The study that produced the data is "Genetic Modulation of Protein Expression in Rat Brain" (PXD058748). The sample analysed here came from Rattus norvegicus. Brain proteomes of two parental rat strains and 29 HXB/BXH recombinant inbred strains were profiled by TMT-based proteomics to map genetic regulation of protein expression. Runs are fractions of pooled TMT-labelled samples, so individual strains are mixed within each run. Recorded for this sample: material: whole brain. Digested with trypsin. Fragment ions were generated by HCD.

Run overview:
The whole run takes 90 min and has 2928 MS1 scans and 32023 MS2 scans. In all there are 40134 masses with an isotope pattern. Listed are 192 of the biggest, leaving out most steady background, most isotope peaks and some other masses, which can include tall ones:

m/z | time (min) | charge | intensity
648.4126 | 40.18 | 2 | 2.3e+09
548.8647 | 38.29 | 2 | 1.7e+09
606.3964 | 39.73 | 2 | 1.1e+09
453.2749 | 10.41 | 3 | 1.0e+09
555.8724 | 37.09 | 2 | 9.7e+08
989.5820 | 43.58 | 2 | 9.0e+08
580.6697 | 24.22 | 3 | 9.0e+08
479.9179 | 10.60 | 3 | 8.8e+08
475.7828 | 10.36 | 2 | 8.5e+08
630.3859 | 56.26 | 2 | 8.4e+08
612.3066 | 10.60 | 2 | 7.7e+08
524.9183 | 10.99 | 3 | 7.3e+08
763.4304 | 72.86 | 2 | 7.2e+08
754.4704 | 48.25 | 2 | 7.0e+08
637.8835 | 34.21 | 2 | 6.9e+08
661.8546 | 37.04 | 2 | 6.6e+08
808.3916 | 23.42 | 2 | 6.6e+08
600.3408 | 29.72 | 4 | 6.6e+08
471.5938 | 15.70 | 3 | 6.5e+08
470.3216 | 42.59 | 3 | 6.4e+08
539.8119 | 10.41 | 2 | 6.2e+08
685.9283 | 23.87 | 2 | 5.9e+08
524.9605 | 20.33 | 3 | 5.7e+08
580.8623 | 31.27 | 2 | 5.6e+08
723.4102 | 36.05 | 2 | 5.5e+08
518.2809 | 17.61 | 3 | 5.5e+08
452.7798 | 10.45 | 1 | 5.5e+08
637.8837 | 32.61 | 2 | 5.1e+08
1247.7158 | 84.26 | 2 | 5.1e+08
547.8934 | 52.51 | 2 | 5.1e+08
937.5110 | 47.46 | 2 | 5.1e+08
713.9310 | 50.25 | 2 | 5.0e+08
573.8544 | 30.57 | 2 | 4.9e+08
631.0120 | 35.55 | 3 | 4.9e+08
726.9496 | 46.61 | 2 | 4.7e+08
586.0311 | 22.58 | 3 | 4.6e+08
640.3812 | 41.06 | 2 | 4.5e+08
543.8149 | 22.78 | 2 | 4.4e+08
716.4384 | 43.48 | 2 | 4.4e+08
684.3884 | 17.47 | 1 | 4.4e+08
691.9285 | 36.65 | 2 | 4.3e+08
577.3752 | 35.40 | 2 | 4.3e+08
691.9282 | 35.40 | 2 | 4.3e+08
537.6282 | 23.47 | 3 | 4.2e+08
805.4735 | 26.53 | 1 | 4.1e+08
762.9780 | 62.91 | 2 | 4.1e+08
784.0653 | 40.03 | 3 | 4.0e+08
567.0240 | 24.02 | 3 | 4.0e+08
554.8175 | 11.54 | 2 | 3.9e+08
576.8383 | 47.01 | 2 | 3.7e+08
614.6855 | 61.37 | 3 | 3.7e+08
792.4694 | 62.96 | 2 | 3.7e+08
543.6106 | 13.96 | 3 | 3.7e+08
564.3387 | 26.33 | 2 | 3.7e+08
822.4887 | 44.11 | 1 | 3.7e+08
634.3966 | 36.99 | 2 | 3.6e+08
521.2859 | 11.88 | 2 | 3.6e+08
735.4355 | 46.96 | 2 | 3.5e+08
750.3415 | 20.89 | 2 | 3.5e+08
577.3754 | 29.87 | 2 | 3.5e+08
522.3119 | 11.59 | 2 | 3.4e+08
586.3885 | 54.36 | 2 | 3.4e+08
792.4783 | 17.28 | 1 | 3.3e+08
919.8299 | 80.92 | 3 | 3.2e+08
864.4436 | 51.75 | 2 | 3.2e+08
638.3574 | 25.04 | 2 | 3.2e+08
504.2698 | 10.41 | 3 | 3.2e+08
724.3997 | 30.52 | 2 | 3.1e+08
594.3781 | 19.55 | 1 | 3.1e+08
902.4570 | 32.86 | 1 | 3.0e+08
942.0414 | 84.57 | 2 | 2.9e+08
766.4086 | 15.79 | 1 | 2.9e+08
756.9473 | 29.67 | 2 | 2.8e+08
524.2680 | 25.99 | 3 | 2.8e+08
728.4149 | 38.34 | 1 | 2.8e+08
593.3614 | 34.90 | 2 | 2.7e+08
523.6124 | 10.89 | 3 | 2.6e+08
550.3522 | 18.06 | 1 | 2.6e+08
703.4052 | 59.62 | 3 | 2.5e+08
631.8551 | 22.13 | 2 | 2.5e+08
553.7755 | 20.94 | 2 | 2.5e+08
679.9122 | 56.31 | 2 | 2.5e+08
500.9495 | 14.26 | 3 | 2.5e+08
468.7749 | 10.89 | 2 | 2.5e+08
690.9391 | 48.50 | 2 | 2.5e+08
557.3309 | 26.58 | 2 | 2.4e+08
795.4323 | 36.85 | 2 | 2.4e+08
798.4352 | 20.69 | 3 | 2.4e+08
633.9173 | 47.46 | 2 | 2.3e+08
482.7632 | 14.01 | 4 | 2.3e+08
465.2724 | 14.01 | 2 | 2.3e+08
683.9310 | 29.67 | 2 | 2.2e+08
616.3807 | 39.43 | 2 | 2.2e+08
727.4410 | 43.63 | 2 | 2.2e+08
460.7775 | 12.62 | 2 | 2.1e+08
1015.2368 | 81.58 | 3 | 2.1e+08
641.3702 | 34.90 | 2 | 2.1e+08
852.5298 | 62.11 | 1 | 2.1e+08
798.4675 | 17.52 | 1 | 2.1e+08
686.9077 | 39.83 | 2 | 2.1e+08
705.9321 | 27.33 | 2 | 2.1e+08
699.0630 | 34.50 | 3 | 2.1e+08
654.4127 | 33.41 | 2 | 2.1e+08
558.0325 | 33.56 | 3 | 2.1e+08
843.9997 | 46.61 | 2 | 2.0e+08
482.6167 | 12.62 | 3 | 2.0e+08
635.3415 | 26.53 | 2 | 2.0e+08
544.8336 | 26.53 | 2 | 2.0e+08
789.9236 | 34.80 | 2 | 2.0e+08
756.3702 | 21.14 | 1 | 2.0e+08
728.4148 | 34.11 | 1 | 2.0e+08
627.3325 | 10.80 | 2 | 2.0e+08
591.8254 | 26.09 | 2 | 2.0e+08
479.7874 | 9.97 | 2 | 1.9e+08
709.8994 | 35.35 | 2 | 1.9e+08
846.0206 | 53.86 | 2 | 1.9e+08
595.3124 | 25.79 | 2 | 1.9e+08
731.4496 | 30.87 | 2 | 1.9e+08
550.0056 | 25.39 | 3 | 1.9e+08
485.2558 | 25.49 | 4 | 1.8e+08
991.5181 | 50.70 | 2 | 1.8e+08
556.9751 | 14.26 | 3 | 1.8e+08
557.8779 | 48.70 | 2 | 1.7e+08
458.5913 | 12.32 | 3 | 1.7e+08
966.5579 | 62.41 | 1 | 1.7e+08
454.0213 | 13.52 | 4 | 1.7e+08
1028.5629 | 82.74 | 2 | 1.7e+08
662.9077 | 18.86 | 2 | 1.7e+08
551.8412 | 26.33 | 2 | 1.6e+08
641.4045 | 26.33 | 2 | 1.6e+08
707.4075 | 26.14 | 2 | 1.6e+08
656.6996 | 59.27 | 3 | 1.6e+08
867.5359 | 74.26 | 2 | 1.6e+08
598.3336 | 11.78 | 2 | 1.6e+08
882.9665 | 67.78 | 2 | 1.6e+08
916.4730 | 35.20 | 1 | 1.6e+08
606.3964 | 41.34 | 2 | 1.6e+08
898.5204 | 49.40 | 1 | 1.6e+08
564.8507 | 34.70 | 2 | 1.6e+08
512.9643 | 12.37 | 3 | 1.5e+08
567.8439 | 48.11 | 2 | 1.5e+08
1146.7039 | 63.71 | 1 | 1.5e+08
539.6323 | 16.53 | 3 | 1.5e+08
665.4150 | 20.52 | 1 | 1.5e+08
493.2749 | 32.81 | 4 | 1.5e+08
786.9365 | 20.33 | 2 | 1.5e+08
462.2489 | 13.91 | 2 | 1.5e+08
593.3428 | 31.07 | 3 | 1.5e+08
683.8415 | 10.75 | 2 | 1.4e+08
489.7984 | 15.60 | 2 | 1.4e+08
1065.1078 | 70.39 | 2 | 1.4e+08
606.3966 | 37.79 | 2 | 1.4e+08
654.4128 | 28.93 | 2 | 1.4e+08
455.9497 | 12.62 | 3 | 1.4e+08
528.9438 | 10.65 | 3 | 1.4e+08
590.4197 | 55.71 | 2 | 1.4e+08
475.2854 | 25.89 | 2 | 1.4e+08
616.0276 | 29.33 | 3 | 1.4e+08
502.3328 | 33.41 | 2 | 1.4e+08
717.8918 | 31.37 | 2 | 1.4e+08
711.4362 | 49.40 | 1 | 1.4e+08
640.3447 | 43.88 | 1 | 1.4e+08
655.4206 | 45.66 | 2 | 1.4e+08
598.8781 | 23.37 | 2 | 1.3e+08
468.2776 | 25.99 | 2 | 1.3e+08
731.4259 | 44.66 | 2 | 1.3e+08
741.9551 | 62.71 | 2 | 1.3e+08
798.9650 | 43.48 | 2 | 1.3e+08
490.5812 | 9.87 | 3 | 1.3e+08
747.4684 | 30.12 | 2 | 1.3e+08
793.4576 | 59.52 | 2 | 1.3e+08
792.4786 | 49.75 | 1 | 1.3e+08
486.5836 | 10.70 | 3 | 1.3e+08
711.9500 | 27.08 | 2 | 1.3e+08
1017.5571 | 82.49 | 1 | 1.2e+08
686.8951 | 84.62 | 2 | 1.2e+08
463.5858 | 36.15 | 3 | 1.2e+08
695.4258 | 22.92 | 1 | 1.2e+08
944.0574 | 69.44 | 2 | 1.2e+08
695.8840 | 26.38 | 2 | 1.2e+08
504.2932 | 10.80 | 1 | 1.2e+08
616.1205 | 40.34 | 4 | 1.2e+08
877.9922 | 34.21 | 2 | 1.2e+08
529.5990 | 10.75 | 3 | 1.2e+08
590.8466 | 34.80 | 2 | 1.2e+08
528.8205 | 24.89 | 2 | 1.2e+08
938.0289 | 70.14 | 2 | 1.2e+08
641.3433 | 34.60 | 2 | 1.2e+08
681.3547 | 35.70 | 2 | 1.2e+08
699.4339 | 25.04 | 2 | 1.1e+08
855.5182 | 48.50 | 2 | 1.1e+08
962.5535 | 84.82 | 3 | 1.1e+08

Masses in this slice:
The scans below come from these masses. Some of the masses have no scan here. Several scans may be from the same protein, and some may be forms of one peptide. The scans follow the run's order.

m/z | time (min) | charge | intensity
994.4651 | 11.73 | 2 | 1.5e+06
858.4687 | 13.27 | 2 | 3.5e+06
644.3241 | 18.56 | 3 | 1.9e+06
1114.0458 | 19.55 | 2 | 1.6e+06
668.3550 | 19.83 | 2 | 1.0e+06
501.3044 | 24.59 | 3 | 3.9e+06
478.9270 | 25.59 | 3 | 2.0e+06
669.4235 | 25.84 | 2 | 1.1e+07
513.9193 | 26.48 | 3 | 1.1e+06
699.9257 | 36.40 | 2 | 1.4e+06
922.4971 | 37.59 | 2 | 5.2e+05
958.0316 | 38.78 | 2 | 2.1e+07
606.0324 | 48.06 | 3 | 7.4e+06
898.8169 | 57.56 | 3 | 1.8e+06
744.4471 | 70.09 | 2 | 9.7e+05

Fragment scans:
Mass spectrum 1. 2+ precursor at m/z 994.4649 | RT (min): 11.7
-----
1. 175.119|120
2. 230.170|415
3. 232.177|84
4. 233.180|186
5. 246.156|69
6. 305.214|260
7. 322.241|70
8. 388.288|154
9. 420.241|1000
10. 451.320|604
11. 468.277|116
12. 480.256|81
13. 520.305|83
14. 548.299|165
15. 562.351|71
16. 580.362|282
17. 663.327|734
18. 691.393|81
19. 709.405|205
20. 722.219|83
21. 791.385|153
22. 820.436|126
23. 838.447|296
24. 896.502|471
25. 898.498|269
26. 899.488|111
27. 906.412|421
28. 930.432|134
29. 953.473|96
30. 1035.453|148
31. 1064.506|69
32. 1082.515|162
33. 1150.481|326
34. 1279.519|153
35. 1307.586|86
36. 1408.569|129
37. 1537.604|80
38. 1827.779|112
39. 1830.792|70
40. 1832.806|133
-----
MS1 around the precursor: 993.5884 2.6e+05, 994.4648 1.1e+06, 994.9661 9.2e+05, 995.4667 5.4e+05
Peptide matches:
- [+304.2071]-DQDQDEDEEEK[+304.2071] | 0.99
Peaks accounted for: intact tag at 305.214, b1 at 420.241, y1 at 451.320, a2 at 520.305, b2 at 548.299, y2-H2O at 562.351, y2 at 580.362, b3 at 663.327, y3-H2O at 691.393, y3 at 709.405, b4 at 791.385, y4-H2O at 820.436, y4 at 838.447, b5 at 906.412, y5 at 953.473, b6 at 1035.453, y6-H2O at 1064.506, y6 at 1082.515, b7 at 1150.481, b8 at 1279.519, y8-H2O at 1307.586, b9 at 1408.569, b10 at 1537.604

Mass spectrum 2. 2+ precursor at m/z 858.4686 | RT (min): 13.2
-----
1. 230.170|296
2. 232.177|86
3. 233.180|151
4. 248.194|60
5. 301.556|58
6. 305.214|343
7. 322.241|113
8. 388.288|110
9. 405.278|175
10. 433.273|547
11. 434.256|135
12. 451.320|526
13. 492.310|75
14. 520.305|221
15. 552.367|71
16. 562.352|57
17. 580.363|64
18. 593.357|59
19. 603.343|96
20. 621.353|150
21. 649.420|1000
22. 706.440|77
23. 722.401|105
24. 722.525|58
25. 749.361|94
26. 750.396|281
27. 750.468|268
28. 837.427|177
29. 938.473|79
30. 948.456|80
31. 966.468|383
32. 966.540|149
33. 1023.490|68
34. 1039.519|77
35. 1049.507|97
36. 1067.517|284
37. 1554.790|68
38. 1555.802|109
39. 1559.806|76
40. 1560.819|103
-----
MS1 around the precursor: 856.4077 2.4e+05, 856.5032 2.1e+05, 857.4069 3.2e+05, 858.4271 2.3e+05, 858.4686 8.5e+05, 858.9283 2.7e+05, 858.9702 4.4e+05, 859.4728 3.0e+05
Peptide matches:
- [+304.2071]-QSTESETPTK[+304.2071] | 0.99
Peaks accounted for: intact tag at 305.214, a1 at 405.278, b1 at 433.273, y1 at 451.320, a2 at 492.310, b2 at 520.305, y2 at 552.367, a3 at 593.357, b3-H2O at 603.343, b3 at 621.353, y3 at 649.420, a4 at 722.401, b4 at 750.396, y4 at 750.468, b5 at 837.427, a6 at 938.473, b6-H2O at 948.456, b6 at 966.468, y6 at 966.540, a7 at 1039.519, b7-H2O at 1049.507, b7 at 1067.517

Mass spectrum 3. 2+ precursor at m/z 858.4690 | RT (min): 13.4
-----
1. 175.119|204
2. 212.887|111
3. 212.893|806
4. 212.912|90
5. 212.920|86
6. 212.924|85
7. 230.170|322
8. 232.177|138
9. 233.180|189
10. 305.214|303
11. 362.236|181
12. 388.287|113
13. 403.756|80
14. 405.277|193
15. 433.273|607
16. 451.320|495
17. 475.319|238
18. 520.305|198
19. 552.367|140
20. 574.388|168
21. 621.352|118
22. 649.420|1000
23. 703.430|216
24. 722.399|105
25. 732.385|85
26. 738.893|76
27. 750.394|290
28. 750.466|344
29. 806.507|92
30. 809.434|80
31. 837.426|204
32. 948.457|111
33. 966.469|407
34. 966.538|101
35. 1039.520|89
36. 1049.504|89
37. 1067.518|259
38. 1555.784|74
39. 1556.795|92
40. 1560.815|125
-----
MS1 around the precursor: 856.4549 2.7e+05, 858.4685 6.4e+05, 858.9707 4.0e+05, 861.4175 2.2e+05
Same precursor as scan 2 and at about the same time. Recurring here: scan 2's b5, b6, b7, y1, y2, y3, y4 and y6.
Peptide matches:
- [+304.2071]-QSTESETPTK[+304.2071] | 0.99
Peaks accounted for: intact tag at 305.214, a1 at 405.277, b1 at 433.273, y1 at 451.320, b2 at 520.305, y2 at 552.367, b3 at 621.352, y3 at 649.420, a4 at 722.399, b4-H2O at 732.385, b4 at 750.394, y4 at 750.466, a5 at 809.434, b5 at 837.426, b6-H2O at 948.457, b6 at 966.469, y6 at 966.538, a7 at 1039.520, b7-H2O at 1049.504, b7 at 1067.518

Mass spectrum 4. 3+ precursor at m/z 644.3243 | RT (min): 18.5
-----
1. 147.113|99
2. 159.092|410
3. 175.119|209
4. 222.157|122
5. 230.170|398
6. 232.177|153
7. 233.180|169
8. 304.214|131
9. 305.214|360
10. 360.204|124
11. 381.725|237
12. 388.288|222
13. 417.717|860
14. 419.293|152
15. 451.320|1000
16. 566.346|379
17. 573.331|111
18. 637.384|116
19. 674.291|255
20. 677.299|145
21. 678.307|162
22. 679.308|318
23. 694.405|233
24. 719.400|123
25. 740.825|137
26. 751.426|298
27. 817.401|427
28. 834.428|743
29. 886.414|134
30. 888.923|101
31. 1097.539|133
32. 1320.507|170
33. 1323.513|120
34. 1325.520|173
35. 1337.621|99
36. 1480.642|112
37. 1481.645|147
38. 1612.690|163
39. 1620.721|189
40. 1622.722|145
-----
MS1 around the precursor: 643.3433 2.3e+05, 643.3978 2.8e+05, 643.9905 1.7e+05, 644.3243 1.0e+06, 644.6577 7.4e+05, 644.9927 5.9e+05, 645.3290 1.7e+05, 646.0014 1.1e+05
Peptide matches:
- [+304.2071]-REEDWC[+57.0215]GGADK[+304.2071] | 0.99
Peaks accounted for: imm. W at 159.092, intact tag at 305.214, b3^2 at 360.204, b4^2 at 417.717, y1 at 451.320, y2 at 566.346, b2-NH3 at 573.331, y3 at 637.384, y4 at 694.405, b3 at 719.400, b10^2 at 740.825, y5 at 751.426, b4-NH3 at 817.401, b4 at 834.428, y7 at 1097.539, b10 at 1480.642, b10+i at 1481.645

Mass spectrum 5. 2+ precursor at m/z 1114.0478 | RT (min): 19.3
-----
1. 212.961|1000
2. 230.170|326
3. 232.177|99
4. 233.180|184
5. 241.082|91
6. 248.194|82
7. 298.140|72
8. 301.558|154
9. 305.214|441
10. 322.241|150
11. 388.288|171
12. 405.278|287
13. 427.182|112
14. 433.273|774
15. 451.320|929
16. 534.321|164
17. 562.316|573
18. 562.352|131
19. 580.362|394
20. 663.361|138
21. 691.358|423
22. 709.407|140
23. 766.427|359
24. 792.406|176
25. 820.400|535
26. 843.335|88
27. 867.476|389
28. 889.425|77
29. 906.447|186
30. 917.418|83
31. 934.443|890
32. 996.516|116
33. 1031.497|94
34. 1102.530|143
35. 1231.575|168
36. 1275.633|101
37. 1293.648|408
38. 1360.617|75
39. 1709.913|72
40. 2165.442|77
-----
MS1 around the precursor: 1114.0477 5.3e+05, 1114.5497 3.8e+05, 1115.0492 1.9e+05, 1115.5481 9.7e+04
Peptide matches:
- [+304.2071]-QEEENPAEETGEEK[+304.2071] | 0.99
Peaks accounted for: int(PAE) at 298.140, intact tag at 305.214, a1 at 405.278, int(PAEE) at 427.182, b1 at 433.273, y1 at 451.320, a2 at 534.321, b2 at 562.316, y2-H2O at 562.352, y2 at 580.362, a3 at 663.361, b3 at 691.358, y3 at 709.407, y4 at 766.427, a4 at 792.406, b4 at 820.400, y5 at 867.476, a5 at 906.447, b5-NH3 at 917.418, b5 at 934.443, y6 at 996.516, b6 at 1031.497, b7 at 1102.530, b8 at 1231.575, y9-H2O at 1275.633, y9 at 1293.648, b9 at 1360.617

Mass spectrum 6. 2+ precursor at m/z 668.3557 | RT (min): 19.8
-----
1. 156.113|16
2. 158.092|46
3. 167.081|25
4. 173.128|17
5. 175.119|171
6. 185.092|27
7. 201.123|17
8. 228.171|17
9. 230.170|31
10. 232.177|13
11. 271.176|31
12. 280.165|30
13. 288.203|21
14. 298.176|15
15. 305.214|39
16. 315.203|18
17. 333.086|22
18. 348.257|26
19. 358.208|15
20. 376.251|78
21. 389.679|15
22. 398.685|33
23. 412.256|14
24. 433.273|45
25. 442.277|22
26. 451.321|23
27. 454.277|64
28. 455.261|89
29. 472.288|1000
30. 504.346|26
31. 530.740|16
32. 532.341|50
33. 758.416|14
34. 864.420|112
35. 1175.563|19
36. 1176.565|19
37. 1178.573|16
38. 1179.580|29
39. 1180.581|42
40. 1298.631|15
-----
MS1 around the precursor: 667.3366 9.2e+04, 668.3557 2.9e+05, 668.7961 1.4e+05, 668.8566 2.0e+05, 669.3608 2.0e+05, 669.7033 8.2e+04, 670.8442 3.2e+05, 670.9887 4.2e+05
Peptide matches:
- [+304.2071]-AGVC[+57.0215]GDPSLR | 0.99
Peaks accounted for: y1-NH3 at 158.092, int(PS-H2O) at 167.081, int(SL-CO) at 173.128, y1 at 175.119, int(PS) at 185.092, int(SL) at 201.123, y2-NH3 at 271.176, int(PSL-H2O) at 280.165, y2 at 288.203, int(PSL) at 298.176, intact tag at 305.214, int(C[+57.0215]GD) at 333.086, a1 at 348.257, y3-NH3 at 358.208, b1 at 376.251, b2 at 433.273, y4-H2O at 454.277, y4-NH3 at 455.261, y4 at 472.288, a3 at 504.346, b3 at 532.341, b6 at 864.420

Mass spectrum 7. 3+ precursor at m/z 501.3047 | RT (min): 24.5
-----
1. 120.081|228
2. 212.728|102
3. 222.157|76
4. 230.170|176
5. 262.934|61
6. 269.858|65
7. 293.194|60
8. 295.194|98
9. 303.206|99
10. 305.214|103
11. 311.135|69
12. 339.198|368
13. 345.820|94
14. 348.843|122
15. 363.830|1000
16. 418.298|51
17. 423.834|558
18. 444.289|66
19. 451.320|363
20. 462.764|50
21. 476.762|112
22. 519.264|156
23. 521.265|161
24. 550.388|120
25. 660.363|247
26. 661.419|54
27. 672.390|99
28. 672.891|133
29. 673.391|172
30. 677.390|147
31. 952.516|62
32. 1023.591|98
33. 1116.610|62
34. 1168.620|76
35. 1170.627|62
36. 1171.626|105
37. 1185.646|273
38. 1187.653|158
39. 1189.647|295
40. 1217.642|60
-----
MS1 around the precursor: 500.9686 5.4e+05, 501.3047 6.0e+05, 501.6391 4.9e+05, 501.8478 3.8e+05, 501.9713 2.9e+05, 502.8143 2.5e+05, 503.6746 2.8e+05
Peptide matches:
- [+304.2071]-RTDFQVK[+304.2071] | 0.90
Peaks accounted for: imm. F at 120.081, intact tag at 305.214, b3^2 at 339.198, y1 at 451.320, b5^2 at 476.762, y2 at 550.388, b3-NH3 at 660.363, y3-NH3 at 661.419, b3 at 677.390, b5 at 952.516

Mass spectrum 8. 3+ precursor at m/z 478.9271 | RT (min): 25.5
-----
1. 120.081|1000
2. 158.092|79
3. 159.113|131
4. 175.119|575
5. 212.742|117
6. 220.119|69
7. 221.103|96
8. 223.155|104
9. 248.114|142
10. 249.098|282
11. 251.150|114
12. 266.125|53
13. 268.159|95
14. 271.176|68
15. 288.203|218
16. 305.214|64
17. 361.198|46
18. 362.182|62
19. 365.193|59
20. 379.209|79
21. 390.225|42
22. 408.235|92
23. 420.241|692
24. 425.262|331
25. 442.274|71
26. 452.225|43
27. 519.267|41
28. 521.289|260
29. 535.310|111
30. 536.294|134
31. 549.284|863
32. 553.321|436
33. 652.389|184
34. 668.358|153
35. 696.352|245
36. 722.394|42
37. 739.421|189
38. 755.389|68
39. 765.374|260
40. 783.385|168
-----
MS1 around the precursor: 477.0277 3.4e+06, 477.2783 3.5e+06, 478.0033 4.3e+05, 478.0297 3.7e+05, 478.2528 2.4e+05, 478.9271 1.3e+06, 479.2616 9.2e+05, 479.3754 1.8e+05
Peptide matches:
- [+304.2071]-DEFSVQHIR | 0.99
Peaks accounted for: imm. F at 120.081, y1-NH3 at 158.092, y1 at 175.119, int(HI-CO) at 223.155, int(HI) at 251.150, int(QH) at 266.125, y2-NH3 at 271.176, y2 at 288.203, intact tag at 305.214, int(VQH) at 365.193, int(QHI) at 379.209, y3-NH3 at 408.235, b1 at 420.241, y3 at 425.262, int(SVQH) at 452.225, a2 at 521.289, y4-H2O at 535.310, y4-NH3 at 536.294, b2 at 549.284, y4 at 553.321, y5 at 652.389, a3 at 668.358, b3 at 696.352, y6-NH3 at 722.394, y6 at 739.421, a4 at 755.389, b4-H2O at 765.374, b4 at 783.385

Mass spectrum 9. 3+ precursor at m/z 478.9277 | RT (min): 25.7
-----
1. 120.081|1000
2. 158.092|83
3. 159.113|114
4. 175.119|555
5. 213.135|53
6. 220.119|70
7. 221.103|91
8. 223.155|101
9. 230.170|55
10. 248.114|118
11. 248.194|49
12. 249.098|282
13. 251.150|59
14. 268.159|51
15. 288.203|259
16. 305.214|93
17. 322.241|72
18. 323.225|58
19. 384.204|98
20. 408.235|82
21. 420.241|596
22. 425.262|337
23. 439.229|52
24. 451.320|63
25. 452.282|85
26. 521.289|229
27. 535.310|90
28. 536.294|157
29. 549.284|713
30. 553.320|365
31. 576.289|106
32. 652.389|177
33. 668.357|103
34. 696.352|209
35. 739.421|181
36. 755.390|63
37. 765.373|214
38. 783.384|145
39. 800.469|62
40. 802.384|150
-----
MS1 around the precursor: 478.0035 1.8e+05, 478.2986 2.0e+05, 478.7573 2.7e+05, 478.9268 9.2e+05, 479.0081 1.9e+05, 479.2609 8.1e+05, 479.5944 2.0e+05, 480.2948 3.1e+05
The same precursor as scan 8 and at about the same time. The peaks in common include scan 8's b3, b4, y1, y2, y3, y4, y5 and y6.
Peptide matches:
- [+304.2071]-DEFSVQHIR | 0.99
Peaks accounted for: imm. F at 120.081, y1-NH3 at 158.092, y1 at 175.119, y3^2 at 213.135, int(HI-CO) at 223.155, int(HI) at 251.150, y2 at 288.203, intact tag at 305.214, y3-NH3 at 408.235, b1 at 420.241, y3 at 425.262, a2 at 521.289, y4-H2O at 535.310, y4-NH3 at 536.294, b2 at 549.284, y4 at 553.320, y5 at 652.389, a3 at 668.357, b3 at 696.352, y6 at 739.421, a4 at 755.390, b4-H2O at 765.373, b4 at 783.384

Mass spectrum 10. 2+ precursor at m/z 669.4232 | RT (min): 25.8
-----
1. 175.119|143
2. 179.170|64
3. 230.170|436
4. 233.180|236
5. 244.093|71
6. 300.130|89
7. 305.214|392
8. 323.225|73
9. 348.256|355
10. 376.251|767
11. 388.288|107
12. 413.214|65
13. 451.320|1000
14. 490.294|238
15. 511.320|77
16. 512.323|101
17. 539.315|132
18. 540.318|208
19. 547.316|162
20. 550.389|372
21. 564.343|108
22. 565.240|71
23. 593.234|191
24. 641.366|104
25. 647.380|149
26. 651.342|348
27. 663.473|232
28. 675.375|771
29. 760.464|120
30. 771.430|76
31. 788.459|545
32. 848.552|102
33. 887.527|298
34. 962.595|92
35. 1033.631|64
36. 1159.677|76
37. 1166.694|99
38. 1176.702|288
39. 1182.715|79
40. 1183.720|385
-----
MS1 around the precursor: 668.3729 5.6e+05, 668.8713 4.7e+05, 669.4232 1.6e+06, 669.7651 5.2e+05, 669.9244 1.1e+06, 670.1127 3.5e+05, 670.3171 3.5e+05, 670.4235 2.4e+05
Peptide matches:
- [+304.2071]-AGGANLVK[+304.2071] | 0.70
Peaks accounted for: int(GGAN) at 300.130, intact tag at 305.214, a1 at 348.256, b1 at 376.251, y1 at 451.320, b3 at 490.294, y2 at 550.389, a5 at 647.380, y3 at 663.473, b5 at 675.375, a6 at 760.464, b6-NH3 at 771.430, b6 at 788.459, y5 at 848.552, b7 at 887.527, y7 at 962.595

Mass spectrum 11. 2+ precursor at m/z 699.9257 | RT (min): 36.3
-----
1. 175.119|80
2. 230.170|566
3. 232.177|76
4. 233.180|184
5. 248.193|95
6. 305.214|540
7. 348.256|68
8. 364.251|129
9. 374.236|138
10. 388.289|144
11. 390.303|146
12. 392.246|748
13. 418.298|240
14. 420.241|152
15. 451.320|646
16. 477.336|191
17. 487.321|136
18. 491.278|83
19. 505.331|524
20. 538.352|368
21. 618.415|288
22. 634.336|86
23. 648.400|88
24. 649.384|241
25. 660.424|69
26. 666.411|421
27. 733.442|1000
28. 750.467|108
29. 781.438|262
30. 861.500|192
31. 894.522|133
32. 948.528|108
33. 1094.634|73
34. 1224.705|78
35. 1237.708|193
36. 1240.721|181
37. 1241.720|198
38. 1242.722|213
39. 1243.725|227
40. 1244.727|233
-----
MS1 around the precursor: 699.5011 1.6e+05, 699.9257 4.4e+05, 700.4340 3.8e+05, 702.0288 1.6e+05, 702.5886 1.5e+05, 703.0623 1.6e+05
Peptide matches:
- [+304.2071]-SILDQSK[+304.2071] | 0.99
Peaks accounted for: intact tag at 305.214, a1 at 364.251, b1 at 392.246, y1 at 451.320, a2 at 477.336, b2-H2O at 487.321, b2 at 505.331, y2 at 538.352, b3 at 618.415, y3-H2O at 648.400, y3-NH3 at 649.384, y3 at 666.411, b4 at 733.442, y4 at 781.438, b5 at 861.500, y5 at 894.522, b6 at 948.528

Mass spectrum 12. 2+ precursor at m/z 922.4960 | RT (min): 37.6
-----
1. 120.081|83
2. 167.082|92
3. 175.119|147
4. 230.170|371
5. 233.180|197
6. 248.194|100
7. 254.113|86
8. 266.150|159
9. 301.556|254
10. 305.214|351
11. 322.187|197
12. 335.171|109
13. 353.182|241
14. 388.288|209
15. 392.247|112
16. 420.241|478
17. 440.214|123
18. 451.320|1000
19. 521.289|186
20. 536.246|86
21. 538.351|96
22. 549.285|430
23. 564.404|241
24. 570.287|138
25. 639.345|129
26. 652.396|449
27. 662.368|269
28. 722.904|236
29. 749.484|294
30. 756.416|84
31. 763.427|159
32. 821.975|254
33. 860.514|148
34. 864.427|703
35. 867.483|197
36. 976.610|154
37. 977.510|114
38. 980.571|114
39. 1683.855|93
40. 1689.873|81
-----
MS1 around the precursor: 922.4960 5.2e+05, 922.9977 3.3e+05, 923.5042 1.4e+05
Peptide matches:
- [+304.2071]-DELSDISQGGSK[+304.2071] | 0.99
Peaks accounted for: intact tag at 305.214, a1 at 392.247, b1 at 420.241, y1 at 451.320, a2 at 521.289, y2 at 538.351, b2 at 549.285, y4 at 652.396, b3 at 662.368, y5-NH3 at 763.427, b5 at 864.427, y6 at 867.483, b6 at 977.510, y7 at 980.571

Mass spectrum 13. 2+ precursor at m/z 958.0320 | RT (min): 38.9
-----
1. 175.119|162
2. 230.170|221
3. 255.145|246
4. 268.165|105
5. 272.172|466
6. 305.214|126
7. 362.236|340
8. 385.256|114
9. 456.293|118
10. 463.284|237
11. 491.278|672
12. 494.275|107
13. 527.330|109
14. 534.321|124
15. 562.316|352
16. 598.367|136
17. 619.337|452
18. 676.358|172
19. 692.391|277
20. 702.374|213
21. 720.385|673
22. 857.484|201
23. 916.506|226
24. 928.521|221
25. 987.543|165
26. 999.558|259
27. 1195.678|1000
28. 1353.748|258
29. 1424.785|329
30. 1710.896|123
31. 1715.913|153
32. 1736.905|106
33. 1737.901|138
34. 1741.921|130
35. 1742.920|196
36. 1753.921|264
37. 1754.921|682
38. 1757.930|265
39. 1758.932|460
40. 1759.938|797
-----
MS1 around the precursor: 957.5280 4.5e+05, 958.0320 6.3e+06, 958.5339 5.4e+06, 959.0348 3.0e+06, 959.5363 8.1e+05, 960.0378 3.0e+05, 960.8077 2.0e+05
Peptide matches:
- [+304.2071]-GEAGTPVAAGTTAAAIPR | 0.99
Peaks accounted for: y1 at 175.119, y2-NH3 at 255.145, int(PVA) at 268.165, y2 at 272.172, intact tag at 305.214, b1 at 362.236, y3 at 385.256, y4 at 456.293, a2 at 463.284, b2 at 491.278, y5 at 527.330, a3 at 534.321, b3 at 562.316, y6 at 598.367, b4 at 619.337, a5 at 692.391, b5-H2O at 702.374, b5 at 720.385, y9 at 857.484, b7 at 916.506, y10 at 928.521, b8 at 987.543, y11 at 999.558, y13 at 1195.678, y15 at 1353.748, y16 at 1424.785

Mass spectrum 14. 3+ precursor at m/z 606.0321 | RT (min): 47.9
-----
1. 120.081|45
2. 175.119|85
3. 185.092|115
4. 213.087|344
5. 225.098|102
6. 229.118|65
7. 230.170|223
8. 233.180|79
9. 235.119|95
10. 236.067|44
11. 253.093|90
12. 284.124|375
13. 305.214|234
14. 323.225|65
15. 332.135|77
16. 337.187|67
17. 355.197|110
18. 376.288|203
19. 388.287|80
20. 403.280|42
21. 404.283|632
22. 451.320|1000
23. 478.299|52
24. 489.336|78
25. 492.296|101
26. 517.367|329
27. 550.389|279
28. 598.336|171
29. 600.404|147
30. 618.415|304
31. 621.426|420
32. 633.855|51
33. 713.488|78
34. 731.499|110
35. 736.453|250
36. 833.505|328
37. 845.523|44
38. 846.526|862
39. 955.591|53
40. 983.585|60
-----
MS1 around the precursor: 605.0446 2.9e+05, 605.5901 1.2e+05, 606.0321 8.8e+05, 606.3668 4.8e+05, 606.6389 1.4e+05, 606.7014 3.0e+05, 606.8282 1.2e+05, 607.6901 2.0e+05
Peptide matches:
- [+304.2071]-VLTLDHPDAVK[+304.2071] | 0.99
Peaks accounted for: int(PD-CO) at 185.092, int(PD) at 213.087, int(DH-CO) at 225.098, int(LD) at 229.118, int(HP) at 235.119, int(DH) at 253.093, int(PDA) at 284.124, intact tag at 305.214, a1 at 376.288, b1 at 404.283, y1 at 451.320, b6^2 at 492.296, b2 at 517.367, y2 at 550.389, b8^2 at 598.336, b3-H2O at 600.404, b3 at 618.415, y3 at 621.426, b9^2 at 633.855, b4-H2O at 713.488, b4 at 731.499, y4 at 736.453, y5 at 833.505, b5 at 846.526, a6 at 955.591, b6 at 983.585

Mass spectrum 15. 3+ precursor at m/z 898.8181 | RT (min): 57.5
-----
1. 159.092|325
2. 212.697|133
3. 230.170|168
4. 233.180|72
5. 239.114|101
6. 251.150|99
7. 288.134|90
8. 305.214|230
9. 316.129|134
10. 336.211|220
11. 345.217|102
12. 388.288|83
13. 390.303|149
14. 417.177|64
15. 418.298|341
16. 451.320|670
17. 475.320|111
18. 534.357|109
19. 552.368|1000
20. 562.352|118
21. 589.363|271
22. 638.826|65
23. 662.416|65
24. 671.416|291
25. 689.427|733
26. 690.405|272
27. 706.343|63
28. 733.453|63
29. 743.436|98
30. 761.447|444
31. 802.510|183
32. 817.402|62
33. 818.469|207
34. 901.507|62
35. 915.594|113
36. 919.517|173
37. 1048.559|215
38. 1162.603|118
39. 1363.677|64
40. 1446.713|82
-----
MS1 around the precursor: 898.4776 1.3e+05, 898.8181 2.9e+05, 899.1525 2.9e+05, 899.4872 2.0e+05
Peptide matches:
- [+304.2071]-LGNTAGTENNSTWELIHTK[+304.2071] | 0.99
Peaks accounted for: imm. W at 159.092, int(HT) at 239.114, int(IH) at 251.150, int(TW) at 288.134, intact tag at 305.214, int(WE) at 316.129, y3-H2O^2 at 336.211, y3^2 at 345.217, a1 at 390.303, int(TWE) at 417.177, b1 at 418.298, y1 at 451.320, b2 at 475.320, y2-H2O at 534.357, y2 at 552.368, b3 at 589.363, a4 at 662.416, y3-H2O at 671.416, y3 at 689.427, b4 at 690.405, a5 at 733.453, b5-H2O at 743.436, b5 at 761.447, y4 at 802.510, b6 at 818.469, b7-H2O at 901.507, y5 at 915.594, b7 at 919.517, b8 at 1048.559, b9 at 1162.603, b11 at 1363.677, b12-H2O at 1446.713

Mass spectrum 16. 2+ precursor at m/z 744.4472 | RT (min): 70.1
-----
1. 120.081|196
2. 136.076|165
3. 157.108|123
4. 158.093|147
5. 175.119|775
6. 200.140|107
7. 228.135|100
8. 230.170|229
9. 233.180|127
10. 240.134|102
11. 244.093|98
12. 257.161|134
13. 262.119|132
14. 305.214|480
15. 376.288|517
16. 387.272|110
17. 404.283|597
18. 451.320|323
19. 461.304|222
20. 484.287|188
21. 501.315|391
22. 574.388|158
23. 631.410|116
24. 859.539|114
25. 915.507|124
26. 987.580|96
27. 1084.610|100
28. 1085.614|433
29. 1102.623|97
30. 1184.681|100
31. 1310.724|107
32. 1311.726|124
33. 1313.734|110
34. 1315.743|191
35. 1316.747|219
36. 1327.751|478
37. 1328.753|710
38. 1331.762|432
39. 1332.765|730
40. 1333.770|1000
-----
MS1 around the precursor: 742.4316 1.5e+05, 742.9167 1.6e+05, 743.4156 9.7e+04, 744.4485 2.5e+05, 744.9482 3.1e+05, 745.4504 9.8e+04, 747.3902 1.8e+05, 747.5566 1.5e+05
Peptide matches:
- [+304.2071]-VGLGNLENIVR | 0.99
Peaks accounted for: y1-H2O at 157.108, y1-NH3 at 158.093, y1 at 175.119, int(GLG) at 228.135, y2-NH3 at 257.161, intact tag at 305.214, a1 at 376.288, y3 at 387.272, b1 at 404.283, b2 at 461.304, y4-NH3 at 484.287, y4 at 501.315, b3 at 574.388, b4 at 631.410, b7 at 987.580, y10 at 1084.610

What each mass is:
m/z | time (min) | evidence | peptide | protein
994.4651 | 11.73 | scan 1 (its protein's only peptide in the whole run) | [+304.2071]-DQDQDEDEEEK[+304.2071] | Gtf2f1 (rests on one peptide)
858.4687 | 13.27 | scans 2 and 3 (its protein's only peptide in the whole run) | [+304.2071]-QSTESETPTK[+304.2071] | Gab1 (rests on one peptide)
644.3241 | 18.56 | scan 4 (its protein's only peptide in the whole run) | [+304.2071]-REEDWC[+57.0215]GGADK[+304.2071] | Trio (rests on one peptide)
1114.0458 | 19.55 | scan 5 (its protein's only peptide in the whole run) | [+304.2071]-QEEENPAEETGEEK[+304.2071] | Ensa (rests on one peptide)
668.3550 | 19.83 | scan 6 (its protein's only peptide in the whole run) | [+304.2071]-AGVC[+57.0215]GDPSLR | Spata2L (rests on one peptide)
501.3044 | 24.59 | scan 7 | [+304.2071]-RTDFQVK[+304.2071] | Numbl
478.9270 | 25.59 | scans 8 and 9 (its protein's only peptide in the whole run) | [+304.2071]-DEFSVQHIR | Ttc19 (rests on one peptide)
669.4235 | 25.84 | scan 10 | [+304.2071]-AGGANLVK[+304.2071] (uncertain) | a variant or close relative of Usp9x, if the peptide is right
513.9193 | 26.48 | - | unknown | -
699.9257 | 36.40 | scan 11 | [+304.2071]-SILDQSK[+304.2071] | Hspa4
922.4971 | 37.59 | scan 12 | [+304.2071]-DELSDISQGGSK[+304.2071] | Spag9
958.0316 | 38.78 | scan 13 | [+304.2071]-GEAGTPVAAGTTAAAIPR | Numbl
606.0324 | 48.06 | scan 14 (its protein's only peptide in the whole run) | [+304.2071]-VLTLDHPDAVK[+304.2071] | Ggps1 (rests on one peptide)
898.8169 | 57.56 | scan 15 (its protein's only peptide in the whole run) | [+304.2071]-LGNTAGTENNSTWELIHTK[+304.2071] | Tiam2 (rests on one peptide)
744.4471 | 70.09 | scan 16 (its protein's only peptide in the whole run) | [+304.2071]-VGLGNLENIVR | Akap6 (rests on one peptide)

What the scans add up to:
- Scans 7 and 13: 2 peptides of Numb-like protein (Numbl, A1L1I3). These scans cover residues 275-292 and 337-343 of its 614 residues.